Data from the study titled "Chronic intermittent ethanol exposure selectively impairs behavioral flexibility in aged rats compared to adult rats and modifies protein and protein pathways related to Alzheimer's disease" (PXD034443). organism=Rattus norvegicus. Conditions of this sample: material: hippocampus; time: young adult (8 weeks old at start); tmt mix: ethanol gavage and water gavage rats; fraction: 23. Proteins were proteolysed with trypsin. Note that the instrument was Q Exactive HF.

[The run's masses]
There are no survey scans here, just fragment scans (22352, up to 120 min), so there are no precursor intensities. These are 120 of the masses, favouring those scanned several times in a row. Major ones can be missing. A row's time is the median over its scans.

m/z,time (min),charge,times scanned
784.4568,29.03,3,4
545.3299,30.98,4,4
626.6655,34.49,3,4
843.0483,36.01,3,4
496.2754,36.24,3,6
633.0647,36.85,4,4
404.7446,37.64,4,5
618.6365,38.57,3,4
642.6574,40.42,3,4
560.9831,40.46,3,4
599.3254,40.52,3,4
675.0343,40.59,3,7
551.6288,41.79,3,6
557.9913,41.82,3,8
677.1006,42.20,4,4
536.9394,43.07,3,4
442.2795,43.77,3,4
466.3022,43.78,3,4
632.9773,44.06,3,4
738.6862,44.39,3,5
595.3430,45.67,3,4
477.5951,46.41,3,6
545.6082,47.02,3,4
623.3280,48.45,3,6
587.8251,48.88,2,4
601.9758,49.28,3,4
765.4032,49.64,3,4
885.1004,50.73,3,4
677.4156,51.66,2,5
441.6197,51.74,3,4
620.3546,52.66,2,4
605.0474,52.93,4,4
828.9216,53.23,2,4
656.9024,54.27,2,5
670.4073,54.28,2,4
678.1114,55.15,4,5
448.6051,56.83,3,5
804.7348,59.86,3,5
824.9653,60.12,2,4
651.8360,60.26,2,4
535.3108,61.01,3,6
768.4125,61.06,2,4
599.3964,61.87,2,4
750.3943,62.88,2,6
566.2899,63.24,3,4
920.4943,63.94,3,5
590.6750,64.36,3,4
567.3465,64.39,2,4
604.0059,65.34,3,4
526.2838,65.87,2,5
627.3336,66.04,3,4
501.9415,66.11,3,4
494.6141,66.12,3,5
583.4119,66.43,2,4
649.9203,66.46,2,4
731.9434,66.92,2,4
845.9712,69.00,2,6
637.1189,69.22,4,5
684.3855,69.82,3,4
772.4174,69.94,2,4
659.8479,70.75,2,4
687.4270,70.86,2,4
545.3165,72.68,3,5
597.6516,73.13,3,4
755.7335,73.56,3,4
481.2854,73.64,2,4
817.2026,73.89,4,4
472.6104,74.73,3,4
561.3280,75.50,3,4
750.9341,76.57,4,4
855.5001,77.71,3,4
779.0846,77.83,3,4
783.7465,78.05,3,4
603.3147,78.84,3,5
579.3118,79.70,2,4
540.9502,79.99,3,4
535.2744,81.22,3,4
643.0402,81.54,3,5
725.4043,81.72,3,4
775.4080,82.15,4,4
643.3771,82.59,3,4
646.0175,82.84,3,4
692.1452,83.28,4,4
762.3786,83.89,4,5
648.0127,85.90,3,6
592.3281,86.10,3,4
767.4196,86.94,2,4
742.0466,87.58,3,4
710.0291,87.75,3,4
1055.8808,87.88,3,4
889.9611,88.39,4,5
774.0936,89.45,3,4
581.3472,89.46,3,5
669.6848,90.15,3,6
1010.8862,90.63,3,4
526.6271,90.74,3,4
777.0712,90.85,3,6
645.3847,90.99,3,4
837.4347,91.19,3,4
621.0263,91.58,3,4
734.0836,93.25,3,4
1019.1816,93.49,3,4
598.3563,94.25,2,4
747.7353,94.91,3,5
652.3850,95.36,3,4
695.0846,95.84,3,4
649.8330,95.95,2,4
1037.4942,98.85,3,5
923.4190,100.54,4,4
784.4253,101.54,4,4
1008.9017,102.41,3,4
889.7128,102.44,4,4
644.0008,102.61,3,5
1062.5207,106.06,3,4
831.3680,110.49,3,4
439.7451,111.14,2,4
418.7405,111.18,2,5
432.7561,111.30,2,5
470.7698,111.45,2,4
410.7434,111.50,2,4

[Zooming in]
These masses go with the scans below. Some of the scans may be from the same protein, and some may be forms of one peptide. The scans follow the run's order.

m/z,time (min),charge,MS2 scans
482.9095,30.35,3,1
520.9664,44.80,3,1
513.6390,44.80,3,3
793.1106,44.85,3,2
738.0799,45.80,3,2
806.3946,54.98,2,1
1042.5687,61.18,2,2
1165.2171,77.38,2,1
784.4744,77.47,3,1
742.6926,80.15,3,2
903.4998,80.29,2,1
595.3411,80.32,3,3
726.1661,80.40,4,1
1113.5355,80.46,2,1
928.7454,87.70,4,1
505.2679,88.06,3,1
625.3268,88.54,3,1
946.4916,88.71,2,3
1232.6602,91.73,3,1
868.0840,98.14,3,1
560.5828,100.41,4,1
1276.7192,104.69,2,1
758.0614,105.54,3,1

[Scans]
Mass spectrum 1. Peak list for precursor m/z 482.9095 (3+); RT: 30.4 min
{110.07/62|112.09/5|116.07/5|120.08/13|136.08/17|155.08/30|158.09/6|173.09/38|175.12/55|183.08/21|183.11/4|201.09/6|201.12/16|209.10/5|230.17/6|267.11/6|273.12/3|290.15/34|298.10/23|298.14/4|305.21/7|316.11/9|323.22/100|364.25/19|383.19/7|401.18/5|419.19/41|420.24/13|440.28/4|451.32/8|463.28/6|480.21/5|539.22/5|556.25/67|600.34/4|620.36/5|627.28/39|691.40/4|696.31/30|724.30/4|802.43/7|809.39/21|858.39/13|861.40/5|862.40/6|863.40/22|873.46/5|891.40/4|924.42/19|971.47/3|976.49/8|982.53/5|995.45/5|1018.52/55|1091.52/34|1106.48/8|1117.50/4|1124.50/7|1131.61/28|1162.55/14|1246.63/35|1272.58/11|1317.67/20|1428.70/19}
Best candidate: (+304.21)-EADISAHEDR (confidence 0.99)
Ions assigned:
{110.07/62 [imm(H)]|112.09/5 [imm(R-17)]|116.07/5 [?]|120.08/13 [?]|136.08/17 [?]|155.08/30 [?]|158.09/6 [y1-17]|173.09/38 [?]|175.12/55 [y1]|183.08/21 [?]|183.11/4 [?]|201.09/6 [?]|201.12/16 [?]|209.10/5 [?]|230.17/6 [?]|267.11/6 [?]|273.12/3 [y2-17]|290.15/34 [y2]|298.10/23 [?]|298.14/4 [?]|305.21/7 [cleaved tag]|316.11/9 [?]|323.22/100 [?]|364.25/19 [?]|383.19/7 [?]|401.18/5 [y3-18]|419.19/41 [y3]|420.24/13 [?]|440.28/4 [?]|451.32/8 [?]|463.28/6 [?]|480.21/5 [?]|539.22/5 [y4-17]|556.25/67 [y4]|600.34/4 [?]|620.36/5 [?]|627.28/39 [y5]|691.40/4 [?]|696.31/30 [y6-18]|724.30/4 [?]|802.43/7 [b5-18]|809.39/21 [y7-18]|858.39/13 [?]|861.40/5 [?]|862.40/6 [?]|863.40/22 [?]|873.46/5 [b6-18]|891.40/4 [?]|924.42/19 [y8-18]|971.47/3 [?]|976.49/8 [?]|982.53/5 [?]|995.45/5 [y9-18]|1018.52/55 [?]|1091.52/34 [?]|1106.48/8 [?]|1117.50/4 [?]|1124.50/7 [?]|1131.61/28 [?]|1162.55/14 [?]|1246.63/35 [?]|1272.58/11 [?]|1317.67/20 [?]|1428.70/19 [?]}

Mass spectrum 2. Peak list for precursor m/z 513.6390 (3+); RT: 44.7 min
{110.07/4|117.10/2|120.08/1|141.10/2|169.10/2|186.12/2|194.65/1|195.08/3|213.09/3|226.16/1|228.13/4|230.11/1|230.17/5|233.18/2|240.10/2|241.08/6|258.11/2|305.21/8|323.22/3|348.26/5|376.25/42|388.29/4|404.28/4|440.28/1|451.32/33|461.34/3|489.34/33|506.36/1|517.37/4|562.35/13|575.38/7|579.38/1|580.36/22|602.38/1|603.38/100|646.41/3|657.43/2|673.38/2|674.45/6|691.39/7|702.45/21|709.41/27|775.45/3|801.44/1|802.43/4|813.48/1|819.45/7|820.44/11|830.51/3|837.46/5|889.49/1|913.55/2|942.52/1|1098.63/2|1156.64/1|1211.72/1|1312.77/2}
Best candidate: (+304.21)-AINVQEEK(+304.21) (confidence 0.99)
Ions assigned:
{110.07/4 [?]|117.10/2 [?]|120.08/1 [?]|141.10/2 [?]|169.10/2 [?]|186.12/2 [?]|194.65/1 [?]|195.08/3 [?]|213.09/3 [?]|226.16/1 [y1^2]|228.13/4 [int(IN)]|230.11/1 [int(QE-28)]|230.17/5 [?]|233.18/2 [?]|240.10/2 [int(QE-18)]|241.08/6 [?]|258.11/2 [int(QE)]|305.21/8 [cleaved tag]|323.22/3 [?]|348.26/5 [a1]|376.25/42 [b1]|388.29/4 [?]|404.28/4 [?]|440.28/1 [?]|451.32/33 [y1]|461.34/3 [a2]|489.34/33 [b2]|506.36/1 [?]|517.37/4 [?]|562.35/13 [y2-18]|575.38/7 [a3]|579.38/1 [?]|580.36/22 [y2]|602.38/1 [?]|603.38/100 [b3]|646.41/3 [?]|657.43/2 [?]|673.38/2 [?]|674.45/6 [a4]|691.39/7 [y3-18]|702.45/21 [b4]|709.41/27 [y3]|775.45/3 [?]|801.44/1 [?]|802.43/4 [?]|813.48/1 [b5-17]|819.45/7 [y4-18]|820.44/11 [y4-17]|830.51/3 [b5]|837.46/5 [y4]|889.49/1 [?]|913.55/2 [?]|942.52/1 [b6-17]|1098.63/2 [?]|1156.64/1 [?]|1211.72/1 [?]|1312.77/2 [?]}

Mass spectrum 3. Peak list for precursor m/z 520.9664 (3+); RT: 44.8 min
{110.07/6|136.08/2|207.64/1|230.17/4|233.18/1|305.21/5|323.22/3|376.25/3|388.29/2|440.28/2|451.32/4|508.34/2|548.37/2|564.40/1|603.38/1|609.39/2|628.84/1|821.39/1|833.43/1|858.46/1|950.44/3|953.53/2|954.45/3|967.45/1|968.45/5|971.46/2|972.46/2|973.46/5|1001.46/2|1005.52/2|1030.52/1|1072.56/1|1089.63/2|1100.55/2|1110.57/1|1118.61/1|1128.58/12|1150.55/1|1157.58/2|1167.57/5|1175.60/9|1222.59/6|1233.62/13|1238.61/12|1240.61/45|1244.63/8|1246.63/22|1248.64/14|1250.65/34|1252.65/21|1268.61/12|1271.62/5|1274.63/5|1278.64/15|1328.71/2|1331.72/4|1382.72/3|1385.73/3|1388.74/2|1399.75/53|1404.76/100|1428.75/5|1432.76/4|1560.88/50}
Best candidate: no confident match

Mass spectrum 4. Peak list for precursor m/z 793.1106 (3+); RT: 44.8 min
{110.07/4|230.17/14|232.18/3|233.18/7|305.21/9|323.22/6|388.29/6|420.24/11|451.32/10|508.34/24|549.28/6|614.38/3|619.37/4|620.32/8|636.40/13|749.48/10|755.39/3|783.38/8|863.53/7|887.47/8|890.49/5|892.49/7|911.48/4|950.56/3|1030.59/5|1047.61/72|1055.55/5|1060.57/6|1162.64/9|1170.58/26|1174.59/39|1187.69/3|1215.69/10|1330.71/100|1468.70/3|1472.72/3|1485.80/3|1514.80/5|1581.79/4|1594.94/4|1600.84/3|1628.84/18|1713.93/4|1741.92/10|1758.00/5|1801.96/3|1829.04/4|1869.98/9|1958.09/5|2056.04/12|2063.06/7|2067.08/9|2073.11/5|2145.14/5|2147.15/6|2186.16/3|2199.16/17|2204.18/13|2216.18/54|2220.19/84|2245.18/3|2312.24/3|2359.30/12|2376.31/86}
Best candidate: (+304.21)-DEAYK(+304.21)DPSNLQGK(+304.21) (confidence 0.99)
Ions assigned:
{110.07/4 [?]|230.17/14 [?]|232.18/3 [?]|233.18/7 [?]|305.21/9 [cleaved tag]|323.22/6 [?]|388.29/6 [?]|420.24/11 [b1]|451.32/10 [y1]|508.34/24 [y2]|549.28/6 [b2]|614.38/3 [?]|619.37/4 [y3-17]|620.32/8 [b3]|636.40/13 [y3]|749.48/10 [y4]|755.39/3 [a4]|783.38/8 [b4]|863.53/7 [y5]|887.47/8 [?]|890.49/5 [?]|892.49/7 [?]|911.48/4 [?]|950.56/3 [y6]|1030.59/5 [y7-17]|1047.61/72 [y7]|1055.55/5 [?]|1060.57/6 [?]|1162.64/9 [y8]|1170.58/26 [?]|1174.59/39 [?]|1187.69/3 [a5]|1215.69/10 [b5]|1330.71/100 [b6]|1468.70/3 [?]|1472.72/3 [?]|1485.80/3 [?]|1514.80/5 [b8]|1581.79/4 [?]|1594.94/4 [y9]|1600.84/3 [a9]|1628.84/18 [b9]|1713.93/4 [a10]|1741.92/10 [b10]|1758.00/5 [y10]|1801.96/3 [?]|1829.04/4 [y11]|1869.98/9 [b11]|1958.09/5 [y12]|2056.04/12 [?]|2063.06/7 [?]|2067.08/9 [?]|2073.11/5 [?]|2145.14/5 [?]|2147.15/6 [?]|2186.16/3 [?]|2199.16/17 [?]|2204.18/13 [?]|2216.18/54 [?]|2220.19/84 [?]|2245.18/3 [?]|2312.24/3 [?]|2359.30/12 [?]|2376.31/86 [?]}

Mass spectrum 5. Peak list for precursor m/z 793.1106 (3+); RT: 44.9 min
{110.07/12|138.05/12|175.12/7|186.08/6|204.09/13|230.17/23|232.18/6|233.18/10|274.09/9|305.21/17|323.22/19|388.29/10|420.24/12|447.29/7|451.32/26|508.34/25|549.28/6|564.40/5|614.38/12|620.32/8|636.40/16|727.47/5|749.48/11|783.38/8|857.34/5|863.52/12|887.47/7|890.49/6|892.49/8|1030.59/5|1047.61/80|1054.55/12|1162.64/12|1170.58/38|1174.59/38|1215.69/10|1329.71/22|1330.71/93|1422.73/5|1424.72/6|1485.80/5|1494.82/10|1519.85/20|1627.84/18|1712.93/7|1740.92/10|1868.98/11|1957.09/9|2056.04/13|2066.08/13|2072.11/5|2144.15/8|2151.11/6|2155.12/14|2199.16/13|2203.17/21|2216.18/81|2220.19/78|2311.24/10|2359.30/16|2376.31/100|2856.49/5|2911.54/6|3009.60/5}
The same precursor as scan 4 and at about the same time. Shared peaks include scan 4's b6, y1, y2, y3, y4, y5, y7 and y8.
Best candidate: (+304.21)-DEAYK(+304.21)DPSNLQGK(+304.21) (confidence 0.99)
Ions assigned:
{110.07/12 [?]|138.05/12 [?]|175.12/7 [?]|186.08/6 [?]|204.09/13 [?]|230.17/23 [?]|232.18/6 [?]|233.18/10 [?]|274.09/9 [?]|305.21/17 [cleaved tag]|323.22/19 [?]|388.29/10 [?]|420.24/12 [b1]|447.29/7 [?]|451.32/26 [y1]|508.34/25 [y2]|549.28/6 [b2]|564.40/5 [?]|614.38/12 [?]|620.32/8 [b3]|636.40/16 [y3]|727.47/5 [?]|749.48/11 [y4]|783.38/8 [b4]|857.34/5 [?]|863.52/12 [y5]|887.47/7 [?]|890.49/6 [?]|892.49/8 [?]|1030.59/5 [y7-17]|1047.61/80 [y7]|1054.55/12 [?]|1162.64/12 [y8]|1170.58/38 [?]|1174.59/38 [?]|1215.69/10 [b5]|1329.71/22 [?]|1330.71/93 [b6]|1422.73/5 [?]|1424.72/6 [?]|1485.80/5 [?]|1494.82/10 [?]|1519.85/20 [?]|1627.84/18 [?]|1712.93/7 [?]|1740.92/10 [?]|1868.98/11 [?]|1957.09/9 [?]|2056.04/13 [?]|2066.08/13 [?]|2072.11/5 [?]|2144.15/8 [?]|2151.11/6 [?]|2155.12/14 [?]|2199.16/13 [?]|2203.17/21 [?]|2216.18/81 [?]|2220.19/78 [?]|2311.24/10 [?]|2359.30/16 [?]|2376.31/100 [?]|2856.49/5 [?]|2911.54/6 [?]|3009.60/5 [?]}

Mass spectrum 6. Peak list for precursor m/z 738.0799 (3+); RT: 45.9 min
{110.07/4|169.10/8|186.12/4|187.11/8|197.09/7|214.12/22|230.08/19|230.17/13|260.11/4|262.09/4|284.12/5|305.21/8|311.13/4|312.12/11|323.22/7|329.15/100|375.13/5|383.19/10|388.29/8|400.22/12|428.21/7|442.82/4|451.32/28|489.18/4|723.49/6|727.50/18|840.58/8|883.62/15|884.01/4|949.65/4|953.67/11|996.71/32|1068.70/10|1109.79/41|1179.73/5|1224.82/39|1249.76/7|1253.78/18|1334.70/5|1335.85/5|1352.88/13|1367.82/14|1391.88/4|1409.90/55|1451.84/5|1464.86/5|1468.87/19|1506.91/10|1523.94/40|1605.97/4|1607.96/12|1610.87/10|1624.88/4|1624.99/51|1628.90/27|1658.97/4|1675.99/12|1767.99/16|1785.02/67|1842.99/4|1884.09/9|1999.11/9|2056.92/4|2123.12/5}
Best candidate: VNDVC(+57.02)TNGQDLIK(+304.21)K(+304.21) (confidence 0.99)
Ions assigned:
{110.07/4 [?]|169.10/8 [?]|186.12/4 [a2]|187.11/8 [?]|197.09/7 [b2-17]|214.12/22 [b2]|230.08/19 [int(ND)]|230.17/13 [?]|260.11/4 [int(VC(+57.02))]|262.09/4 [int(C(+57.02)T)]|284.12/5 [?]|305.21/8 [cleaved tag]|311.13/4 [b3-18]|312.12/11 [b3-17]|323.22/7 [?]|329.15/100 [b3]|375.13/5 [?]|383.19/10 [?]|388.29/8 [?]|400.22/12 [a4]|428.21/7 [b4]|442.82/4 [?]|451.32/28 [y1]|489.18/4 [int(NDVC(+57.02))]|723.49/6 [?]|727.50/18 [?]|840.58/8 [?]|883.62/15 [y2]|884.01/4 [y10-18^2]|949.65/4 [?]|953.67/11 [?]|996.71/32 [y3]|1068.70/10 [?]|1109.79/41 [y4]|1179.73/5 [?]|1224.82/39 [y5]|1249.76/7 [?]|1253.78/18 [?]|1334.70/5 [?]|1335.85/5 [y6-17]|1352.88/13 [y6]|1367.82/14 [?]|1391.88/4 [y7-18]|1409.90/55 [y7]|1451.84/5 [?]|1464.86/5 [?]|1468.87/19 [?]|1506.91/10 [y8-17]|1523.94/40 [y8]|1605.97/4 [?]|1607.96/12 [y9-17]|1610.87/10 [?]|1624.88/4 [?]|1624.99/51 [y9]|1628.90/27 [?]|1658.97/4 [?]|1675.99/12 [?]|1767.99/16 [y10-17]|1785.02/67 [y10]|1842.99/4 [?]|1884.09/9 [y11]|1999.11/9 [y12]|2056.92/4 [?]|2123.12/5 [?]}

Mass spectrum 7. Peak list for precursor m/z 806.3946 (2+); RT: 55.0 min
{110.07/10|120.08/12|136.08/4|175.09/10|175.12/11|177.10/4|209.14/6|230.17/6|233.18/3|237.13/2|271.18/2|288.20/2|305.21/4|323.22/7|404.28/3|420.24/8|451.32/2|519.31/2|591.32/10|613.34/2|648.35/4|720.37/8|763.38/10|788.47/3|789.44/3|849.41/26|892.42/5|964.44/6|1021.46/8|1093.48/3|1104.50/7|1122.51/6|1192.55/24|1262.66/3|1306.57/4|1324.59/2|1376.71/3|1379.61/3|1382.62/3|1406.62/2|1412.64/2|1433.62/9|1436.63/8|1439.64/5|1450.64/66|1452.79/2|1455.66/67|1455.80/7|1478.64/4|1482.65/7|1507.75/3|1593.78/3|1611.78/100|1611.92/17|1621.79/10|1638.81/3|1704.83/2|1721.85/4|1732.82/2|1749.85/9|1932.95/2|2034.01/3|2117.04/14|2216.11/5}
Best candidate: (+304.21)-DVEDEETW(+15.99)IR (confidence 0.90)
Ions assigned:
{110.07/10 [?]|120.08/12 [?]|136.08/4 [?]|175.09/10 [?]|175.12/11 [y1]|177.10/4 [?]|209.14/6 [?]|230.17/6 [?]|233.18/3 [?]|237.13/2 [?]|271.18/2 [y2-17]|288.20/2 [y2]|305.21/4 [cleaved tag]|323.22/7 [?]|404.28/3 [?]|420.24/8 [b1]|451.32/2 [?]|519.31/2 [b2]|591.32/10 [y4]|613.34/2 [?]|648.35/4 [b3]|720.37/8 [y5]|763.38/10 [b4]|788.47/3 [?]|789.44/3 [?]|849.41/26 [y6]|892.42/5 [b5]|964.44/6 [y7]|1021.46/8 [b6]|1093.48/3 [y8]|1104.50/7 [b7-18]|1122.51/6 [b7]|1192.55/24 [y9]|1262.66/3 [?]|1306.57/4 [b8-18]|1324.59/2 [b8]|1376.71/3 [?]|1379.61/3 [?]|1382.62/3 [?]|1406.62/2 [?]|1412.64/2 [?]|1433.62/9 [?]|1436.63/8 [?]|1439.64/5 [?]|1450.64/66 [?]|1452.79/2 [?]|1455.66/67 [?]|1455.80/7 [?]|1478.64/4 [?]|1482.65/7 [?]|1507.75/3 [?]|1593.78/3 [?]|1611.78/100 [parent]|1611.92/17 [?]|1621.79/10 [?]|1638.81/3 [?]|1704.83/2 [?]|1721.85/4 [?]|1732.82/2 [?]|1749.85/9 [?]|1932.95/2 [?]|2034.01/3 [?]|2117.04/14 [?]|2216.11/5 [?]}

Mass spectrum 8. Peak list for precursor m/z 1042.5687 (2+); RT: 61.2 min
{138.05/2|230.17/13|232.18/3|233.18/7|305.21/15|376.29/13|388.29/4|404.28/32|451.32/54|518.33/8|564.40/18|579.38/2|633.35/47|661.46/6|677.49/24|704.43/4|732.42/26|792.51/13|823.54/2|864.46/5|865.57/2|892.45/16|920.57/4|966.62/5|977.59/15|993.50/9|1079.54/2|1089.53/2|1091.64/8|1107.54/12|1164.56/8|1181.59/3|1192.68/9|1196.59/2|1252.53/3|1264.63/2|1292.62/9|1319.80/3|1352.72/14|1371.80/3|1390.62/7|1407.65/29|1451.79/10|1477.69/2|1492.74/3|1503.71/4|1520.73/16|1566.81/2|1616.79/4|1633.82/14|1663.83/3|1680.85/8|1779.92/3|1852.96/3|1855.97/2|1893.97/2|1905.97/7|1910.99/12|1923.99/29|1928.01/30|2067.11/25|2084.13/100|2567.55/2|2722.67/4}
Best candidate: (+304.21)-VNDVC(+57.02)TNGQDLIK(+304.21) (confidence 0.99)
Ions assigned:
{138.05/2 [?]|230.17/13 [?]|232.18/3 [?]|233.18/7 [?]|305.21/15 [cleaved tag]|376.29/13 [a1]|388.29/4 [?]|404.28/32 [b1]|451.32/54 [y1]|518.33/8 [b2]|564.40/18 [y2]|579.38/2 [?]|633.35/47 [b3]|661.46/6 [?]|677.49/24 [y3]|704.43/4 [a4]|732.42/26 [b4]|792.51/13 [y4]|823.54/2 [?]|864.46/5 [a5]|865.57/2 [?]|892.45/16 [b5]|920.57/4 [y5]|966.62/5 [?]|977.59/15 [y6]|993.50/9 [b6]|1079.54/2 [a7]|1089.53/2 [b7-18]|1091.64/8 [y7]|1107.54/12 [b7]|1164.56/8 [b8]|1181.59/3 [?]|1192.68/9 [y8]|1196.59/2 [?]|1252.53/3 [?]|1264.63/2 [a9]|1292.62/9 [b9]|1319.80/3 [?]|1352.72/14 [y9]|1371.80/3 [?]|1390.62/7 [b10-17]|1407.65/29 [b10]|1451.79/10 [y10]|1477.69/2 [?]|1492.74/3 [a11]|1503.71/4 [b11-17]|1520.73/16 [b11]|1566.81/2 [y11]|1616.79/4 [b12-17]|1633.82/14 [b12]|1663.83/3 [y12-17]|1680.85/8 [y12]|1779.92/3 [?]|1852.96/3 [?]|1855.97/2 [?]|1893.97/2 [?]|1905.97/7 [?]|1910.99/12 [?]|1923.99/29 [?]|1928.01/30 [?]|2067.11/25 [?]|2084.13/100 [parent]|2567.55/2 [?]|2722.67/4 [?]}

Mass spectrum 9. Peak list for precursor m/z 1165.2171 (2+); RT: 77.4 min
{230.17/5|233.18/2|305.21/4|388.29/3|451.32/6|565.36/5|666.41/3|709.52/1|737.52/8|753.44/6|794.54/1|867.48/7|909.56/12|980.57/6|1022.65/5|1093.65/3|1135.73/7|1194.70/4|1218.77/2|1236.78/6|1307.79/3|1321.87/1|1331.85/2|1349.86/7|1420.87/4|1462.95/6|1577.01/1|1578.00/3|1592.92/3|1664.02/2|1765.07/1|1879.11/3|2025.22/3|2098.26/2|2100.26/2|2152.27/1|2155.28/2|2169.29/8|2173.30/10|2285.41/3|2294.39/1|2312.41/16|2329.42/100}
Best candidate: (+304.21)-K(+304.21)GDILTLLNSTNK(+304.21) (confidence 0.99)
Ions assigned:
{230.17/5 [?]|233.18/2 [?]|305.21/4 [cleaved tag]|388.29/3 [?]|451.32/6 [y1]|565.36/5 [y2]|666.41/3 [y3]|709.52/1 [a1]|737.52/8 [b1]|753.44/6 [y4]|794.54/1 [b2]|867.48/7 [y5]|909.56/12 [b3]|980.57/6 [y6]|1022.65/5 [b4]|1093.65/3 [y7]|1135.73/7 [b5]|1194.70/4 [y8]|1218.77/2 [b6-18]|1236.78/6 [b6]|1307.79/3 [y9]|1321.87/1 [a7]|1331.85/2 [b7-18]|1349.86/7 [b7]|1420.87/4 [y10]|1462.95/6 [b8]|1577.01/1 [?]|1578.00/3 [?]|1592.92/3 [y12]|1664.02/2 [b10]|1765.07/1 [b11]|1879.11/3 [b12]|2025.22/3 [?]|2098.26/2 [?]|2100.26/2 [?]|2152.27/1 [?]|2155.28/2 [?]|2169.29/8 [?]|2173.30/10 [?]|2285.41/3 [?]|2294.39/1 [?]|2312.41/16 [?]|2329.42/100 [parent]}

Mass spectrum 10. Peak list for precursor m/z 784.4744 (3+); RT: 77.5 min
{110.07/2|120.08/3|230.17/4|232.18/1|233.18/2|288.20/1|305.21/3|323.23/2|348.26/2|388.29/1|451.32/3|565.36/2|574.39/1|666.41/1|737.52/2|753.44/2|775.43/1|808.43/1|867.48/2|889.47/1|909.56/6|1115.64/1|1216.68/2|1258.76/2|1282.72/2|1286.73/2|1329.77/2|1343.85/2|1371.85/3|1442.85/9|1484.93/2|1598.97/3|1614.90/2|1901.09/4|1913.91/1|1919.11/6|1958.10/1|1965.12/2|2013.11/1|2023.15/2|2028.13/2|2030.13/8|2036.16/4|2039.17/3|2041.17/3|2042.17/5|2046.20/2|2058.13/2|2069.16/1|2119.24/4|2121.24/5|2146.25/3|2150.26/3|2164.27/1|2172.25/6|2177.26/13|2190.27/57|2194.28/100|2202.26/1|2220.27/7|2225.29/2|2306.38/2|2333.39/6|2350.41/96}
Best candidate: no reliable match

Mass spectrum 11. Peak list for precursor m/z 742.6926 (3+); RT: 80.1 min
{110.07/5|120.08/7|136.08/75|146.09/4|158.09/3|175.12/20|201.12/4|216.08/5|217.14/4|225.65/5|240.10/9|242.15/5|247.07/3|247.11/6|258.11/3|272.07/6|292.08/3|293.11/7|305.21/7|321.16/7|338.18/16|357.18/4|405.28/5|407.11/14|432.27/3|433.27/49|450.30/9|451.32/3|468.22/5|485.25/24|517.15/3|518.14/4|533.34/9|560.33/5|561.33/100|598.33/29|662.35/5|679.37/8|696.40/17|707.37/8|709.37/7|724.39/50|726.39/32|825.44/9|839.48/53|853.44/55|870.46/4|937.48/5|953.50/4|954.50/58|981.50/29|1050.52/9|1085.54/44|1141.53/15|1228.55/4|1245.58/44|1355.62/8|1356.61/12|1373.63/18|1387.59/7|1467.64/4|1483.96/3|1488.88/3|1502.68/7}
Best candidate: (+304.21)-QQYEQC(+57.02)MDLQLFYR (confidence 0.99)
Ions assigned:
{110.07/5 [?]|120.08/7 [imm(F)]|136.08/75 [imm(Y)]|146.09/4 [?]|158.09/3 [y1-17]|175.12/20 [y1]|201.12/4 [?]|216.08/5 [?]|217.14/4 [?]|225.65/5 [?]|240.10/9 [int(EQ-18)]|242.15/5 [int(LQ)]|247.07/3 [int(MD)]|247.11/6 [?]|258.11/3 [int(EQ)]|272.07/6 [?]|292.08/3 [int(C(+57.02)M)]|293.11/7 [int(YE)]|305.21/7 [cleaved tag]|321.16/7 [y2-17]|338.18/16 [y2]|357.18/4 [int(DLQ)]|405.28/5 [a1]|407.11/14 [int(C(+57.02)MD)]|432.27/3 [?]|433.27/49 [b1]|450.30/9 [?]|451.32/3 [?]|468.22/5 [y3-17]|485.25/24 [y3]|517.15/3 [?]|518.14/4 [?]|533.34/9 [a2]|560.33/5 [?]|561.33/100 [b2]|598.33/29 [y4]|662.35/5 [?]|679.37/8 [?]|696.40/17 [a3]|707.37/8 [b3-17]|709.37/7 [y5-17]|724.39/50 [b3]|726.39/32 [y5]|825.44/9 [a4]|839.48/53 [y6]|853.44/55 [b4]|870.46/4 [?]|937.48/5 [y7-17]|953.50/4 [a5]|954.50/58 [y7]|981.50/29 [b5]|1050.52/9 [?]|1085.54/44 [y8]|1141.53/15 [b6]|1228.55/4 [y9-17]|1245.58/44 [y9]|1355.62/8 [y10-18]|1356.61/12 [y10-17]|1373.63/18 [y10]|1387.59/7 [b8]|1467.64/4 [?]|1483.96/3 [?]|1488.88/3 [?]|1502.68/7 [y11]}

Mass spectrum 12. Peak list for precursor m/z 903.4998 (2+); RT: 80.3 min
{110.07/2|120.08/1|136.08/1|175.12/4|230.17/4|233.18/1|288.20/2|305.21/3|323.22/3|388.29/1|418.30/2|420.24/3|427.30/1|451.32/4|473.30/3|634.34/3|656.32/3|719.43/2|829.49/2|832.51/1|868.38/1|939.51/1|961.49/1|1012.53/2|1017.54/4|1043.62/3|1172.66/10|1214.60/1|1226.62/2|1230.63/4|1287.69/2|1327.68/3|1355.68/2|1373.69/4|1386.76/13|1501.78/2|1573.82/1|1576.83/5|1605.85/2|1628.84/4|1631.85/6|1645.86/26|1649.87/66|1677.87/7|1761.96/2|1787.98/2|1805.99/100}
Best candidate: none found

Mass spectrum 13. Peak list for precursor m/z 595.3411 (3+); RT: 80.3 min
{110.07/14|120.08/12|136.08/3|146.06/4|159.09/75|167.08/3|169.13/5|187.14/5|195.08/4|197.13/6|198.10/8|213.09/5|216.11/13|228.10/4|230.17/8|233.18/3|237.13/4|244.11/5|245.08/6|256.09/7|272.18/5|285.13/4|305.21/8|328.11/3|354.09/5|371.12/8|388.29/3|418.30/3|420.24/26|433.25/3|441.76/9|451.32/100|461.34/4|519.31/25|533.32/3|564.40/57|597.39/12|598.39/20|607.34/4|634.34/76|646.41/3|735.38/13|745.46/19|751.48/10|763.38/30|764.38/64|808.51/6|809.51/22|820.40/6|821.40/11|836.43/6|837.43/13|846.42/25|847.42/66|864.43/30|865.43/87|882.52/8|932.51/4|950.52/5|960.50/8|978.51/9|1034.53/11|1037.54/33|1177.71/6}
Best candidate: (+304.21)-DVDETIGWIK(+304.21) (confidence 0.99)
Ions assigned:
{110.07/14 [?]|120.08/12 [?]|136.08/3 [?]|146.06/4 [?]|159.09/75 [imm(W)]|167.08/3 [?]|169.13/5 [?]|187.14/5 [?]|195.08/4 [?]|197.13/6 [?]|198.10/8 [?]|213.09/5 [?]|216.11/13 [int(GW-28)]|228.10/4 [?]|230.17/8 [?]|233.18/3 [?]|237.13/4 [?]|244.11/5 [int(GW)]|245.08/6 [int(DE)]|256.09/7 [?]|272.18/5 [?]|285.13/4 [?]|305.21/8 [cleaved tag]|328.11/3 [?]|354.09/5 [?]|371.12/8 [?]|388.29/3 [?]|418.30/3 [?]|420.24/26 [b1]|433.25/3 [?]|441.76/9 [?]|451.32/100 [y1]|461.34/4 [?]|519.31/25 [b2]|533.32/3 [?]|564.40/57 [y2]|597.39/12 [?]|598.39/20 [?]|607.34/4 [?]|634.34/76 [b3]|646.41/3 [?]|735.38/13 [a4]|745.46/19 [?]|751.48/10 [?]|763.38/30 [b4]|764.38/64 [?]|808.51/6 [?]|809.51/22 [?]|820.40/6 [?]|821.40/11 [?]|836.43/6 [a5]|837.43/13 [?]|846.42/25 [b5-18]|847.42/66 [?]|864.43/30 [b5]|865.43/87 [?]|882.52/8 [?]|932.51/4 [?]|950.52/5 [?]|960.50/8 [?]|978.51/9 [?]|1034.53/11 [b7]|1037.54/33 [?]|1177.71/6 [?]}

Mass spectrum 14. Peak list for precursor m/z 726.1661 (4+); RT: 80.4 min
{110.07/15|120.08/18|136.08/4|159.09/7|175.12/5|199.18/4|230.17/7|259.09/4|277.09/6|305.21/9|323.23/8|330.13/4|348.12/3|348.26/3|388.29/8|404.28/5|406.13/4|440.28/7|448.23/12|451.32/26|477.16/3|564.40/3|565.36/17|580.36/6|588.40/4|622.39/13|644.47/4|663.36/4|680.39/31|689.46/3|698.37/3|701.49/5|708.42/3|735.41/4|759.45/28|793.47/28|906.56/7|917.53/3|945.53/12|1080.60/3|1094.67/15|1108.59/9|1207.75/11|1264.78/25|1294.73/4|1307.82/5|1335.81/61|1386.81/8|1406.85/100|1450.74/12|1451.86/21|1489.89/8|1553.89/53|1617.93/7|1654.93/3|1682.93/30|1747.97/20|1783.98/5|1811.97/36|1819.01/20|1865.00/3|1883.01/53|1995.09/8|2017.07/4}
Best candidate: (+304.21)-K(+304.21)IEDLGAAM(+15.99)EEALILDNK(+304.21) (confidence 0.99)
Ions assigned:
{110.07/15 [?]|120.08/18 [?]|136.08/4 [?]|159.09/7 [?]|175.12/5 [?]|199.18/4 [?]|230.17/7 [?]|259.09/4 [int(EE)]|277.09/6 [int(M(+15.99)E)]|305.21/9 [cleaved tag]|323.23/8 [?]|330.13/4 [int(EEA)]|348.12/3 [int(AM(+15.99)E)]|348.26/3 [?]|388.29/8 [?]|404.28/5 [?]|406.13/4 [int(M(+15.99)EE)]|440.28/7 [?]|448.23/12 [?]|451.32/26 [y1]|477.16/3 [int(AM(+15.99)EE)]|564.40/3 [?]|565.36/17 [y2]|580.36/6 [?]|588.40/4 [?]|622.39/13 [?]|644.47/4 [?]|663.36/4 [y3-17]|680.39/31 [y3]|689.46/3 [?]|698.37/3 [?]|701.49/5 [?]|708.42/3 [?]|735.41/4 [?]|759.45/28 [?]|793.47/28 [y4]|906.56/7 [y5]|917.53/3 [?]|945.53/12 [?]|1080.60/3 [?]|1094.67/15 [b4]|1108.59/9 [?]|1207.75/11 [b5]|1264.78/25 [b6]|1294.73/4 [?]|1307.82/5 [a7]|1335.81/61 [b7]|1386.81/8 [?]|1406.85/100 [b8]|1450.74/12 [?]|1451.86/21 [?]|1489.89/8 [b9-64]|1553.89/53 [b9]|1617.93/7 [?]|1654.93/3 [a10]|1682.93/30 [b10]|1747.97/20 [b11-64]|1783.98/5 [a11]|1811.97/36 [b11]|1819.01/20 [b12-64]|1865.00/3 [b12-18]|1883.01/53 [b12]|1995.09/8 [?]|2017.07/4 [?]}

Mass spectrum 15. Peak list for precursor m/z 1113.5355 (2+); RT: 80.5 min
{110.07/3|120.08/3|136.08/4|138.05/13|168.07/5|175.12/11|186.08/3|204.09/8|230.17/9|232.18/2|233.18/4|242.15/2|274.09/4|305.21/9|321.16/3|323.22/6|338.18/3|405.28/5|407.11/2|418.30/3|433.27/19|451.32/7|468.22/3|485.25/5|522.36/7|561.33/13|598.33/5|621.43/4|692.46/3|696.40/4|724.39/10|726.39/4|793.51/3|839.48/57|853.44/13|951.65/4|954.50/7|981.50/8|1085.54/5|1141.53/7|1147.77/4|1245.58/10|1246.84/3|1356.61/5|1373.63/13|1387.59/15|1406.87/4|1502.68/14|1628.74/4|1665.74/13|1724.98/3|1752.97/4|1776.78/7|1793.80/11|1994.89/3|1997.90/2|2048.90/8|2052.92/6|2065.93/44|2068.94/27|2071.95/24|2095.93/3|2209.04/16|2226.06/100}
The same neutral mass as scan 11, in a different charge state and at about the same time. The peaks in common include that scan's y4, y5, y6, y7, y8, y9, y10 and y11.
Best candidate: (+304.21)-QQYEQC(+57.02)MDLQLFYR (confidence 0.99)
Ions assigned:
{110.07/3 [?]|120.08/3 [imm(F)]|136.08/4 [imm(Y)]|138.05/13 [?]|168.07/5 [?]|175.12/11 [y1]|186.08/3 [?]|204.09/8 [?]|230.17/9 [?]|232.18/2 [?]|233.18/4 [?]|242.15/2 [int(LQ)]|274.09/4 [?]|305.21/9 [cleaved tag]|321.16/3 [y2-17]|323.22/6 [?]|338.18/3 [y2]|405.28/5 [a1]|407.11/2 [int(C(+57.02)MD)]|418.30/3 [?]|433.27/19 [b1]|451.32/7 [?]|468.22/3 [y3-17]|485.25/5 [y3]|522.36/7 [?]|561.33/13 [b2]|598.33/5 [y4]|621.43/4 [?]|692.46/3 [?]|696.40/4 [a3]|724.39/10 [b3]|726.39/4 [y5]|793.51/3 [?]|839.48/57 [y6]|853.44/13 [b4]|951.65/4 [?]|954.50/7 [y7]|981.50/8 [b5]|1085.54/5 [y8]|1141.53/7 [b6]|1147.77/4 [?]|1245.58/10 [y9]|1246.84/3 [?]|1356.61/5 [y10-17]|1373.63/13 [y10]|1387.59/15 [b8]|1406.87/4 [?]|1502.68/14 [y11]|1628.74/4 [b10]|1665.74/13 [y12]|1724.98/3 [?]|1752.97/4 [?]|1776.78/7 [y13-17]|1793.80/11 [y13]|1994.89/3 [?]|1997.90/2 [?]|2048.90/8 [?]|2052.92/6 [?]|2065.93/44 [?]|2068.94/27 [?]|2071.95/24 [?]|2095.93/3 [?]|2209.04/16 [?]|2226.06/100 [parent]}

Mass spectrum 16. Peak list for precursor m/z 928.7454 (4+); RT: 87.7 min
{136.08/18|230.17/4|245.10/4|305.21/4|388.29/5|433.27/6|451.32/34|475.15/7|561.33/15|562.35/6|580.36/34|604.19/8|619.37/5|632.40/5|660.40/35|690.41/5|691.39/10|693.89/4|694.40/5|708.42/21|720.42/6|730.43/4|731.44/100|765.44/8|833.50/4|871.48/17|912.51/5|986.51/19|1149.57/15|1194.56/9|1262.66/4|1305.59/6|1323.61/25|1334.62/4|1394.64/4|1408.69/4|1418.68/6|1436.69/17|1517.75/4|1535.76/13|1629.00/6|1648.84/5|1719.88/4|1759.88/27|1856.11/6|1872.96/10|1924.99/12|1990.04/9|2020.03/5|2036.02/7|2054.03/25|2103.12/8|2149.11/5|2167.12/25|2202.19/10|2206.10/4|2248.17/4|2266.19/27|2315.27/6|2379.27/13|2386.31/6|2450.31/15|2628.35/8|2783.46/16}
Best candidate: (+304.21)-QQVAPM(+15.99)DDETGK(+304.21)ELVLALYDYQEK(+304.21) (confidence 0.99)
Ions assigned:
{136.08/18 [imm(Y)]|230.17/4 [?]|245.10/4 [int(PM(+15.99))]|305.21/4 [cleaved tag]|388.29/5 [?]|433.27/6 [b1]|451.32/34 [y1]|475.15/7 [int(PM(+15.99)DD)]|561.33/15 [b2]|562.35/6 [y2-18]|580.36/34 [y2]|604.19/8 [int(PM(+15.99)DDE)]|619.37/5 [int(GK(+304.21)E)]|632.40/5 [a3]|660.40/35 [b3]|690.41/5 [y3-18]|691.39/10 [y3-17]|693.89/4 [?]|694.40/5 [?]|708.42/21 [y3]|720.42/6 [int(ETGK(+304.21))]|730.43/4 [?]|731.44/100 [b4]|765.44/8 [?]|833.50/4 [?]|871.48/17 [y4]|912.51/5 [?]|986.51/19 [y5]|1149.57/15 [y6]|1194.56/9 [?]|1262.66/4 [y7]|1305.59/6 [?]|1323.61/25 [?]|1334.62/4 [b9]|1394.64/4 [?]|1408.69/4 [?]|1418.68/6 [?]|1436.69/17 [?]|1517.75/4 [?]|1535.76/13 [?]|1629.00/6 [?]|1648.84/5 [?]|1719.88/4 [?]|1759.88/27 [?]|1856.11/6 [?]|1872.96/10 [?]|1924.99/12 [b12]|1990.04/9 [b13-64]|2020.03/5 [?]|2036.02/7 [b13-18]|2054.03/25 [b13]|2103.12/8 [b14-64]|2149.11/5 [b14-18]|2167.12/25 [b14]|2202.19/10 [b15-64]|2206.10/4 [?]|2248.17/4 [b15-18]|2266.19/27 [b15]|2315.27/6 [b16-64]|2379.27/13 [b16]|2386.31/6 [b17-64]|2450.31/15 [b17]|2628.35/8 [?]|2783.46/16 [?]}

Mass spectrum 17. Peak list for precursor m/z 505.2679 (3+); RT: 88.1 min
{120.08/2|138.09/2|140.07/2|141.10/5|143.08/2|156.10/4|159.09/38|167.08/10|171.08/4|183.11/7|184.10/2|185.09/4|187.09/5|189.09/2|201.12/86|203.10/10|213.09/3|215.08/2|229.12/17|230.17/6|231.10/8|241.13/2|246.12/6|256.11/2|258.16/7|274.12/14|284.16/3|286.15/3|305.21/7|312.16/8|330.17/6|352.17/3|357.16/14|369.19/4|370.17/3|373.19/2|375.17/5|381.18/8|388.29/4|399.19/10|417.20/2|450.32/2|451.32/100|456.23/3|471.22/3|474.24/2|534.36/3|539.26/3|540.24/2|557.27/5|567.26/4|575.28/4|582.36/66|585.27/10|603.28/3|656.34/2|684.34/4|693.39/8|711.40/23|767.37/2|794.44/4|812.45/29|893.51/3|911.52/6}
Best candidate: DLTSWVTEMK(+304.21) (confidence 0.99)
Ions assigned:
{120.08/2 [?]|138.09/2 [?]|140.07/2 [?]|141.10/5 [?]|143.08/2 [?]|156.10/4 [?]|159.09/38 [imm(W)]|167.08/10 [?]|171.08/4 [int(TS-18)]|183.11/7 [?]|184.10/2 [?]|185.09/4 [?]|187.09/5 [?]|189.09/2 [int(TS)]|201.12/86 [a2]|203.10/10 [int(TE-28)]|213.09/3 [int(TE-18)]|215.08/2 [?]|229.12/17 [b2]|230.17/6 [?]|231.10/8 [int(TE)]|241.13/2 [?]|246.12/6 [int(SW-28)]|256.11/2 [int(SW-18)]|258.16/7 [int(WV-28)]|274.12/14 [int(SW)]|284.16/3 [?]|286.15/3 [int(WV)]|305.21/7 [cleaved tag]|312.16/8 [b3-18]|330.17/6 [b3]|352.17/3 [?]|357.16/14 [int(TSW-18)]|369.19/4 [?]|370.17/3 [?]|373.19/2 [int(SWV)]|375.17/5 [int(TSW)]|381.18/8 [?]|388.29/4 [?]|399.19/10 [b4-18]|417.20/2 [b4]|450.32/2 [?]|451.32/100 [y1]|456.23/3 [?]|471.22/3 [?]|474.24/2 [int(TSWV)]|534.36/3 [?]|539.26/3 [?]|540.24/2 [?]|557.27/5 [?]|567.26/4 [?]|575.28/4 [a5]|582.36/66 [y2]|585.27/10 [b5-18]|603.28/3 [b5]|656.34/2 [?]|684.34/4 [b6-18]|693.39/8 [y3-18]|711.40/23 [y3]|767.37/2 [?]|794.44/4 [y4-18]|812.45/29 [y4]|893.51/3 [y5-18]|911.52/6 [y5]}

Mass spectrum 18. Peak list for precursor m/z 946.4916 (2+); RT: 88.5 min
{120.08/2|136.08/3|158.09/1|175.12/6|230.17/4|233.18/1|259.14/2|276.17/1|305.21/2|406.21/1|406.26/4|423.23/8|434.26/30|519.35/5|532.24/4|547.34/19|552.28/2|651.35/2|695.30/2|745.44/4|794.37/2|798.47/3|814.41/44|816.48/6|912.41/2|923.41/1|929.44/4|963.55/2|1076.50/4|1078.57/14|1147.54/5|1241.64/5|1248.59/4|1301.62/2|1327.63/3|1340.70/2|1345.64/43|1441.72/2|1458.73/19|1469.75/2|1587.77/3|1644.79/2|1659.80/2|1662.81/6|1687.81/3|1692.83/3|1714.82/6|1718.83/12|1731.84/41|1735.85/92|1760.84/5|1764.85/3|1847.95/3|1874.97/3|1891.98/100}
Best candidate: (+304.21)-ELPTAFDYVEFTR (confidence 0.99)
Ions assigned:
{120.08/2 [imm(F)]|136.08/3 [imm(Y)]|158.09/1 [y1-17]|175.12/6 [y1]|230.17/4 [?]|233.18/1 [?]|259.14/2 [y2-17]|276.17/1 [y2]|305.21/2 [cleaved tag]|406.21/1 [y3-17]|406.26/4 [a1]|423.23/8 [y3]|434.26/30 [b1]|519.35/5 [a2]|532.24/4 [int(PTAFD)]|547.34/19 [b2]|552.28/2 [y4]|651.35/2 [y5]|695.30/2 [int(PTAFDY)]|745.44/4 [b4]|794.37/2 [?]|798.47/3 [b5-18]|814.41/44 [y6]|816.48/6 [b5]|912.41/2 [y7-17]|923.41/1 [?]|929.44/4 [y7]|963.55/2 [b6]|1076.50/4 [y8]|1078.57/14 [b7]|1147.54/5 [y9]|1241.64/5 [b8]|1248.59/4 [y10]|1301.62/2 [?]|1327.63/3 [y11-18]|1340.70/2 [b9]|1345.64/43 [y11]|1441.72/2 [?]|1458.73/19 [y12]|1469.75/2 [b10]|1587.77/3 [?]|1644.79/2 [?]|1659.80/2 [?]|1662.81/6 [?]|1687.81/3 [?]|1692.83/3 [?]|1714.82/6 [?]|1718.83/12 [?]|1731.84/41 [?]|1735.85/92 [?]|1760.84/5 [?]|1764.85/3 [?]|1847.95/3 [?]|1874.97/3 [?]|1891.98/100 [parent]}

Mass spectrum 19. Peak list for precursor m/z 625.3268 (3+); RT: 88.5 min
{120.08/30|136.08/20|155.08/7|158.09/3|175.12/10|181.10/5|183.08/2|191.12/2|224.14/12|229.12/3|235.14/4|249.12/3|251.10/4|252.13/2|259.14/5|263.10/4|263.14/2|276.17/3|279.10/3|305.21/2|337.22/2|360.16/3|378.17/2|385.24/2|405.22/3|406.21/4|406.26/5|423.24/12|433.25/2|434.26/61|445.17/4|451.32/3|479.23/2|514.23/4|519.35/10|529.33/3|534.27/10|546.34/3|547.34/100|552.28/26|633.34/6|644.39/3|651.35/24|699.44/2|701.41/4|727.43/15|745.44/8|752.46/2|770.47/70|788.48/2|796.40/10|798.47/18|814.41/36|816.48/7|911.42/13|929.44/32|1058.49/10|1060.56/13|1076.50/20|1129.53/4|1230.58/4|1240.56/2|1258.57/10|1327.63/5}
Against scan 18, this peptide measures about 18.01 Da lighter. Recurring here: that scan's b4, b5, y1, y2, y3, y4, y5 and y6. Moved by the same mass: that scan's b7 to 1060.56, y7 to 911.42, y8 to 1058.49, y9 to 1129.53, y10 to 1230.58.
Best candidate: (+304.21)-ELPTAFD(-18.01)YVEFTR (confidence 0.80)
Ions assigned:
{120.08/30 [imm(F)]|136.08/20 [imm(Y)]|155.08/7 [?]|158.09/3 [y1-17]|175.12/10 [y1]|181.10/5 [?]|183.08/2 [?]|191.12/2 [?]|224.14/12 [?]|229.12/3 [int(VE)]|235.14/4 [int(YV-28)]|249.12/3 [int(FT)]|251.10/4 [?]|252.13/2 [?]|259.14/5 [y2-17]|263.10/4 [?]|263.14/2 [int(YV)]|276.17/3 [y2]|279.10/3 [?]|305.21/2 [cleaved tag]|337.22/2 [?]|360.16/3 [int(D(-18.01)YV)]|378.17/2 [int(EFT)]|385.24/2 [?]|405.22/3 [y3-18]|406.21/4 [y3-17]|406.26/5 [a1]|423.24/12 [y3]|433.25/2 [?]|434.26/61 [b1]|445.17/4 [?]|451.32/3 [?]|479.23/2 [?]|514.23/4 [int(PTAFD(-18.01))]|519.35/10 [a2]|529.33/3 [b2-18]|534.27/10 [y4-18]|546.34/3 [?]|547.34/100 [b2]|552.28/26 [y4]|633.34/6 [y5-18]|644.39/3 [b3]|651.35/24 [y5]|699.44/2 [?]|701.41/4 [?]|727.43/15 [b4-18]|745.44/8 [b4]|752.46/2 [?]|770.47/70 [?]|788.48/2 [a5]|796.40/10 [y6-18]|798.47/18 [b5-18]|814.41/36 [y6]|816.48/7 [b5]|911.42/13 [y7]|929.44/32 [?]|1058.49/10 [y8]|1060.56/13 [b7]|1076.50/20 [?]|1129.53/4 [y9]|1230.58/4 [y10]|1240.56/2 [?]|1258.57/10 [?]|1327.63/5 [y11]}

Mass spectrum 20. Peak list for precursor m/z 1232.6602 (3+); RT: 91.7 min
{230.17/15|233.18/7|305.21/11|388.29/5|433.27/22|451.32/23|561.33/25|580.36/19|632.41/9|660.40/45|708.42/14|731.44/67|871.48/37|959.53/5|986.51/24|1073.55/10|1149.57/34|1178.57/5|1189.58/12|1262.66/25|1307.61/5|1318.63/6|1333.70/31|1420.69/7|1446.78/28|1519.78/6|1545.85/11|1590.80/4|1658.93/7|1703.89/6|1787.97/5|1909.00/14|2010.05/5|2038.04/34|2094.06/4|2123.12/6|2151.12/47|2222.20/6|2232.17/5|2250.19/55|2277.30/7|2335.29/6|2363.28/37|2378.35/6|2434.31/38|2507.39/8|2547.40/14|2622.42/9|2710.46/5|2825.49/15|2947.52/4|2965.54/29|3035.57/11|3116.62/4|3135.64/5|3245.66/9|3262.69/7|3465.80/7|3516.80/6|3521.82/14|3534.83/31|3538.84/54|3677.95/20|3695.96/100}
Compared with scan 16, this peptide measures about 15.99 Da lighter. Shared peaks include scan 16's b4, y1, y2, y3, y4, y5, y6 and y7. Shifted by that mass: scan 16's b9 to 1318.63, b12 to 1909.00, b13 to 2038.04, b14 to 2151.12, b15 to 2250.19.
Best candidate: (+304.21)-QQVAPMDDETGK(+304.21)ELVLALYDYQEK(+304.21) (confidence 0.99)
Ions assigned:
{230.17/15 [?]|233.18/7 [?]|305.21/11 [cleaved tag]|388.29/5 [?]|433.27/22 [b1]|451.32/23 [y1]|561.33/25 [b2]|580.36/19 [y2]|632.41/9 [a3]|660.40/45 [b3]|708.42/14 [y3]|731.44/67 [b4]|871.48/37 [y4]|959.53/5 [b6]|986.51/24 [y5]|1073.55/10 [?]|1149.57/34 [y6]|1178.57/5 [?]|1189.58/12 [b8]|1262.66/25 [y7]|1307.61/5 [?]|1318.63/6 [b9]|1333.70/31 [y8]|1420.69/7 [?]|1446.78/28 [y9]|1519.78/6 [?]|1545.85/11 [y10]|1590.80/4 [?]|1658.93/7 [y11]|1703.89/6 [?]|1787.97/5 [y12]|1909.00/14 [b12]|2010.05/5 [a13]|2038.04/34 [b13]|2094.06/4 [?]|2123.12/6 [a14]|2151.12/47 [b14]|2222.20/6 [a15]|2232.17/5 [b15-18]|2250.19/55 [b15]|2277.30/7 [y14]|2335.29/6 [a16]|2363.28/37 [b16]|2378.35/6 [y15]|2434.31/38 [b17]|2507.39/8 [y16]|2547.40/14 [b18]|2622.42/9 [y17]|2710.46/5 [b19]|2825.49/15 [b20]|2947.52/4 [y20-18]|2965.54/29 [y20]|3035.57/11 [?]|3116.62/4 [b22]|3135.64/5 [y22]|3245.66/9 [b23]|3262.69/7 [?]|3465.80/7 [?]|3516.80/6 [?]|3521.82/14 [?]|3534.83/31 [?]|3538.84/54 [?]|3677.95/20 [?]|3695.96/100 [parent]}

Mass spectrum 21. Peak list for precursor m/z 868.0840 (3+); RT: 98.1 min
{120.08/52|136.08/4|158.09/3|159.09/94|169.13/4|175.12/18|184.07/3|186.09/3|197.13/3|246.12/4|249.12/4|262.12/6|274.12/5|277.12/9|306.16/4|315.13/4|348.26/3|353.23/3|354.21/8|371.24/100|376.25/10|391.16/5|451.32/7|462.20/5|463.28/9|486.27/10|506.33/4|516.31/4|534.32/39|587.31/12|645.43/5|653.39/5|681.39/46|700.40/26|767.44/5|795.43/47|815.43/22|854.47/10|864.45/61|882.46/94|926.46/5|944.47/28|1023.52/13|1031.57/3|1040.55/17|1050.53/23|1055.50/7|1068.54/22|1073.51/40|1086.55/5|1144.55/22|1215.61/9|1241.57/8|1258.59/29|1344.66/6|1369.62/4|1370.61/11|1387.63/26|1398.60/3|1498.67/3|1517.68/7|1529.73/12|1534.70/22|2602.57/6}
Best candidate: (+304.21)-ASAFNSWFENAEEDLTDPVR (confidence 0.99)
Ions assigned:
{120.08/52 [imm(F)]|136.08/4 [?]|158.09/3 [y1-17]|159.09/94 [imm(W)]|169.13/4 [int(PV-28)]|175.12/18 [y1]|184.07/3 [?]|186.09/3 [int(NA)]|197.13/3 [int(PV)]|246.12/4 [int(SW-28)]|249.12/4 [int(FE-28)]|262.12/6 [int(FN)]|274.12/5 [int(SW)]|277.12/9 [int(FE)]|306.16/4 [?]|315.13/4 [int(ENA)]|348.26/3 [a1]|353.23/3 [y3-18]|354.21/8 [y3-17]|371.24/100 [y3]|376.25/10 [b1]|391.16/5 [int(FEN)]|451.32/7 [?]|462.20/5 [int(FENA)]|463.28/9 [b2]|486.27/10 [y4]|506.33/4 [a3]|516.31/4 [b3-18]|534.32/39 [b3]|587.31/12 [y5]|645.43/5 [?]|653.39/5 [a4]|681.39/46 [b4]|700.40/26 [y6]|767.44/5 [a5]|795.43/47 [b5]|815.43/22 [y7]|854.47/10 [a6]|864.45/61 [b6-18]|882.46/94 [b6]|926.46/5 [y8-18]|944.47/28 [y8]|1023.52/13 [?]|1031.57/3 [?]|1040.55/17 [a7]|1050.53/23 [b7-18]|1055.50/7 [y9-18]|1068.54/22 [b7]|1073.51/40 [y9]|1086.55/5 [?]|1144.55/22 [y10]|1215.61/9 [b8]|1241.57/8 [y11-17]|1258.59/29 [y11]|1344.66/6 [b9]|1369.62/4 [y12-18]|1370.61/11 [y12-17]|1387.63/26 [y12]|1398.60/3 [?]|1498.67/3 [?]|1517.68/7 [y13-17]|1529.73/12 [b11]|1534.70/22 [y13]|2602.57/6 [?]}

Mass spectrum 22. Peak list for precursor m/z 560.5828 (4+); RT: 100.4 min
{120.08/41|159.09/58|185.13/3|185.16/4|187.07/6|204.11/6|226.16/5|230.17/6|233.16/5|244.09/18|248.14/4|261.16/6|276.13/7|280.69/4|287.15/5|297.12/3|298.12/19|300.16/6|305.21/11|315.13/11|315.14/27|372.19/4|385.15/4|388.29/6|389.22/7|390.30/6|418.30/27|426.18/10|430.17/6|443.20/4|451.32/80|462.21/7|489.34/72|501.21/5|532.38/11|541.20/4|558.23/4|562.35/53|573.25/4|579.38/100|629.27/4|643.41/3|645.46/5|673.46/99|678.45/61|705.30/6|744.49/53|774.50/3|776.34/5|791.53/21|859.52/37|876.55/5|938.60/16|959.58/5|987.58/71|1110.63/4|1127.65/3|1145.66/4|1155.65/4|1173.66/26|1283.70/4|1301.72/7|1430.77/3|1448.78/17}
Best candidate: (+304.21)-LAALADQWQFLVQK(+304.21) (confidence 0.99)
Ions assigned:
{120.08/41 [imm(F)]|159.09/58 [imm(W)]|185.13/3 [int(AL)]|185.16/4 [?]|187.07/6 [int(AD)]|204.11/6 [?]|226.16/5 [y1^2]|230.17/6 [?]|233.16/5 [int(FL-28)]|244.09/18 [int(DQ)]|248.14/4 [int(QF-28)]|261.16/6 [int(FL)]|276.13/7 [int(QF)]|280.69/4 [?]|287.15/5 [int(QW-28)]|297.12/3 [?]|298.12/19 [?]|300.16/6 [int(LAD)]|305.21/11 [cleaved tag]|315.13/11 [int(ADQ)]|315.14/27 [int(QW)]|372.19/4 [?]|385.15/4 [?]|388.29/6 [?]|389.22/7 [int(QFL)]|390.30/6 [a1]|418.30/27 [b1]|426.18/10 [?]|430.17/6 [int(DQW)]|443.20/4 [int(QWQ)]|451.32/80 [y1]|462.21/7 [int(WQF)]|489.34/72 [b2]|501.21/5 [int(ADQW)]|532.38/11 [a3]|541.20/4 [?]|558.23/4 [int(DQWQ)]|562.35/53 [y2-17]|573.25/4 [?]|579.38/100 [y2]|629.27/4 [?]|643.41/3 [?]|645.46/5 [a4]|673.46/99 [b4]|678.45/61 [y3]|705.30/6 [?]|744.49/53 [b5]|774.50/3 [y4-17]|776.34/5 [?]|791.53/21 [y4]|859.52/37 [b6]|876.55/5 [?]|938.60/16 [y5]|959.58/5 [a7]|987.58/71 [b7]|1110.63/4 [?]|1127.65/3 [?]|1145.66/4 [a8]|1155.65/4 [b8-18]|1173.66/26 [b8]|1283.70/4 [b9-18]|1301.72/7 [b9]|1430.77/3 [b10-18]|1448.78/17 [b10]}

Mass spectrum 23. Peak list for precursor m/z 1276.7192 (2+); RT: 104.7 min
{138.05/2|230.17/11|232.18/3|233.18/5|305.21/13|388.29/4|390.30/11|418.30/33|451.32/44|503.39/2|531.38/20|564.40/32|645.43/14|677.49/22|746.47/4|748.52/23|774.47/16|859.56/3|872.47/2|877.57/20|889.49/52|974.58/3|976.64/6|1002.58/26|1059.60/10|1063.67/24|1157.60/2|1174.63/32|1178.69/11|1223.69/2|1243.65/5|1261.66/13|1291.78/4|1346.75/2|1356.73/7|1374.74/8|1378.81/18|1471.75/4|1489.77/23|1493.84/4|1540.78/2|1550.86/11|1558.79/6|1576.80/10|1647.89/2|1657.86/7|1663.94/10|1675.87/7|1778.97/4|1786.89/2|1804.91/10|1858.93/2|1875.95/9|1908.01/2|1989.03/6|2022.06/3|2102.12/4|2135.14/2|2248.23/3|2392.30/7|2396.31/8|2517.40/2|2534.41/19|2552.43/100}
Best candidate: (+304.21)-LLNEDLGDSLDSVEALLK(+304.21) (confidence 0.99)
Ions assigned:
{138.05/2 [?]|230.17/11 [?]|232.18/3 [?]|233.18/5 [?]|305.21/13 [cleaved tag]|388.29/4 [?]|390.30/11 [a1]|418.30/33 [b1]|451.32/44 [y1]|503.39/2 [a2]|531.38/20 [b2]|564.40/32 [y2]|645.43/14 [b3]|677.49/22 [y3]|746.47/4 [a4]|748.52/23 [y4]|774.47/16 [b4]|859.56/3 [y5-18]|872.47/2 [b5-17]|877.57/20 [y5]|889.49/52 [b5]|974.58/3 [a6]|976.64/6 [y6]|1002.58/26 [b6]|1059.60/10 [b7]|1063.67/24 [y7]|1157.60/2 [b8-17]|1174.63/32 [b8]|1178.69/11 [y8]|1223.69/2 [?]|1243.65/5 [b9-18]|1261.66/13 [b9]|1291.78/4 [y9]|1346.75/2 [a10]|1356.73/7 [b10-18]|1374.74/8 [b10]|1378.81/18 [y10]|1471.75/4 [b11-18]|1489.77/23 [b11]|1493.84/4 [y11]|1540.78/2 [?]|1550.86/11 [y12]|1558.79/6 [b12-18]|1576.80/10 [b12]|1647.89/2 [?]|1657.86/7 [b13-18]|1663.94/10 [y13]|1675.87/7 [b13]|1778.97/4 [y14]|1786.89/2 [b14-18]|1804.91/10 [b14]|1858.93/2 [b15-17]|1875.95/9 [b15]|1908.01/2 [y15]|1989.03/6 [b16]|2022.06/3 [y16]|2102.12/4 [b17]|2135.14/2 [y17]|2248.23/3 [?]|2392.30/7 [?]|2396.31/8 [?]|2517.40/2 [?]|2534.41/19 [?]|2552.43/100 [parent]}

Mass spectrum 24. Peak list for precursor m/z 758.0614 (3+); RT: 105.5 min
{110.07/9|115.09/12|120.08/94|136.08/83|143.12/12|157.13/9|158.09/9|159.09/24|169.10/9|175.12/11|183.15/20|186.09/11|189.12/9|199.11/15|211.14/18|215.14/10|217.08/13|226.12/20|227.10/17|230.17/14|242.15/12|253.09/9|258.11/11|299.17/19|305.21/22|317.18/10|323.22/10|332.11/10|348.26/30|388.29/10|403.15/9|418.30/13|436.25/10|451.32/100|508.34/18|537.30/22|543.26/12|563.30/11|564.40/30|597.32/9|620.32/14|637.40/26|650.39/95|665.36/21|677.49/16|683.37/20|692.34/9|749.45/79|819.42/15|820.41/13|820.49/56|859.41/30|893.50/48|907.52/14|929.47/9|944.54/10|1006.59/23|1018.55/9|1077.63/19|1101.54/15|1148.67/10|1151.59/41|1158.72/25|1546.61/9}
Best candidate: (+304.21)-MTLVASEDYGDTLAAIQGL (confidence 0.99)
Ions assigned:
{110.07/9 [?]|115.09/12 [?]|120.08/94 [?]|136.08/83 [imm(Y)]|143.12/12 [?]|157.13/9 [?]|158.09/9 [?]|159.09/24 [?]|169.10/9 [?]|175.12/11 [?]|183.15/20 [?]|186.09/11 [?]|189.12/9 [y2]|199.11/15 [?]|211.14/18 [?]|215.14/10 [?]|217.08/13 [?]|226.12/20 [?]|227.10/17 [?]|230.17/14 [?]|242.15/12 [?]|253.09/9 [?]|258.11/11 [?]|299.17/19 [y3-18]|305.21/22 [cleaved tag]|317.18/10 [y3]|323.22/10 [?]|332.11/10 [int(SED)]|348.26/30 [?]|388.29/10 [?]|403.15/9 [int(ASED)]|418.30/13 [?]|436.25/10 [b1]|451.32/100 [?]|508.34/18 [?]|537.30/22 [b2]|543.26/12 [?]|563.30/11 [?]|564.40/30 [?]|597.32/9 [?]|620.32/14 [?]|637.40/26 [?]|650.39/95 [b3]|665.36/21 [?]|677.49/16 [?]|683.37/20 [?]|692.34/9 [?]|749.45/79 [b4]|819.42/15 [?]|820.41/13 [?]|820.49/56 [b5]|859.41/30 [?]|893.50/48 [?]|907.52/14 [b6]|929.47/9 [?]|944.54/10 [?]|1006.59/23 [?]|1018.55/9 [b7-18]|1077.63/19 [?]|1101.54/15 [?]|1148.67/10 [?]|1151.59/41 [b8]|1158.72/25 [?]|1546.61/9 [?]}

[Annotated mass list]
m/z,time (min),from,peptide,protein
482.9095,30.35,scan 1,(+304.21)-EADISAHEDR,Sptan1
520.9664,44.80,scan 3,no label,-
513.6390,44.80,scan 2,(+304.21)-AINVQEEK(+304.21),Sptan1
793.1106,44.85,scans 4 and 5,(+304.21)-DEAYK(+304.21)DPSNLQGK(+304.21),Sptan1
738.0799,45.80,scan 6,VNDVC(+57.02)TNGQDLIK(+304.21)K(+304.21),Sptan1
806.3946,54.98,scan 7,(+304.21)-DVEDEETW(+15.99)IR,Sptan1
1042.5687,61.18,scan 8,(+304.21)-VNDVC(+57.02)TNGQDLIK(+304.21),Sptan1
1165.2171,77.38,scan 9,(+304.21)-K(+304.21)GDILTLLNSTNK(+304.21),Sptan1
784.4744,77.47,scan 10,no label,-
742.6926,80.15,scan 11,(+304.21)-QQYEQC(+57.02)MDLQLFYR,Sptan1
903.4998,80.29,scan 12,no label,-
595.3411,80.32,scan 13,(+304.21)-DVDETIGWIK(+304.21),Sptan1
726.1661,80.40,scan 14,(+304.21)-K(+304.21)IEDLGAAM(+15.99)EEALILDNK(+304.21),Sptan1
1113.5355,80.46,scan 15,(+304.21)-QQYEQC(+57.02)MDLQLFYR,Sptan1
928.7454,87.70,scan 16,(+304.21)-QQVAPM(+15.99)DDETGK(+304.21)ELVLALYDYQEK(+304.21),Sptan1
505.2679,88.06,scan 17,DLTSWVTEMK(+304.21),Sptan1
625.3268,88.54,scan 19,(+304.21)-ELPTAFD(-18.01)YVEFTR (uncertain),"Sptan1, if the peptide is right"
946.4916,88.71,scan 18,(+304.21)-ELPTAFDYVEFTR,Sptan1
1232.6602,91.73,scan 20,(+304.21)-QQVAPMDDETGK(+304.21)ELVLALYDYQEK(+304.21),Sptan1
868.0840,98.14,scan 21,(+304.21)-ASAFNSWFENAEEDLTDPVR,Sptan1
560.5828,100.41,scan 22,(+304.21)-LAALADQWQFLVQK(+304.21),Sptan1
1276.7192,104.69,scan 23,(+304.21)-LLNEDLGDSLDSVEALLK(+304.21),Sptan1
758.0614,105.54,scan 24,(+304.21)-MTLVASEDYGDTLAAIQGL,Sptan1

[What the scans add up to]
- Scans 1, 2, 4, 5, 6, 7, 8, 9, 11, 13, 14, 15, 16, 17, 18, 20, 21, 22, 23 and 24: 17 peptides of Spectrin alpha chain, non-erythrocytic 1 (Sptan1, P16086). These scans cover residues 263-272, 372-381, 461-474, 490-507, 598-610, 792-801, 958-981, 990-1002, 1493-1500, 1633-1646, 1704-1713, 1890-1908, 1926-1939, 2100-2119, 2264-2281 and 2455-2467 of its 2472 residues. Scan 19 may belong here too.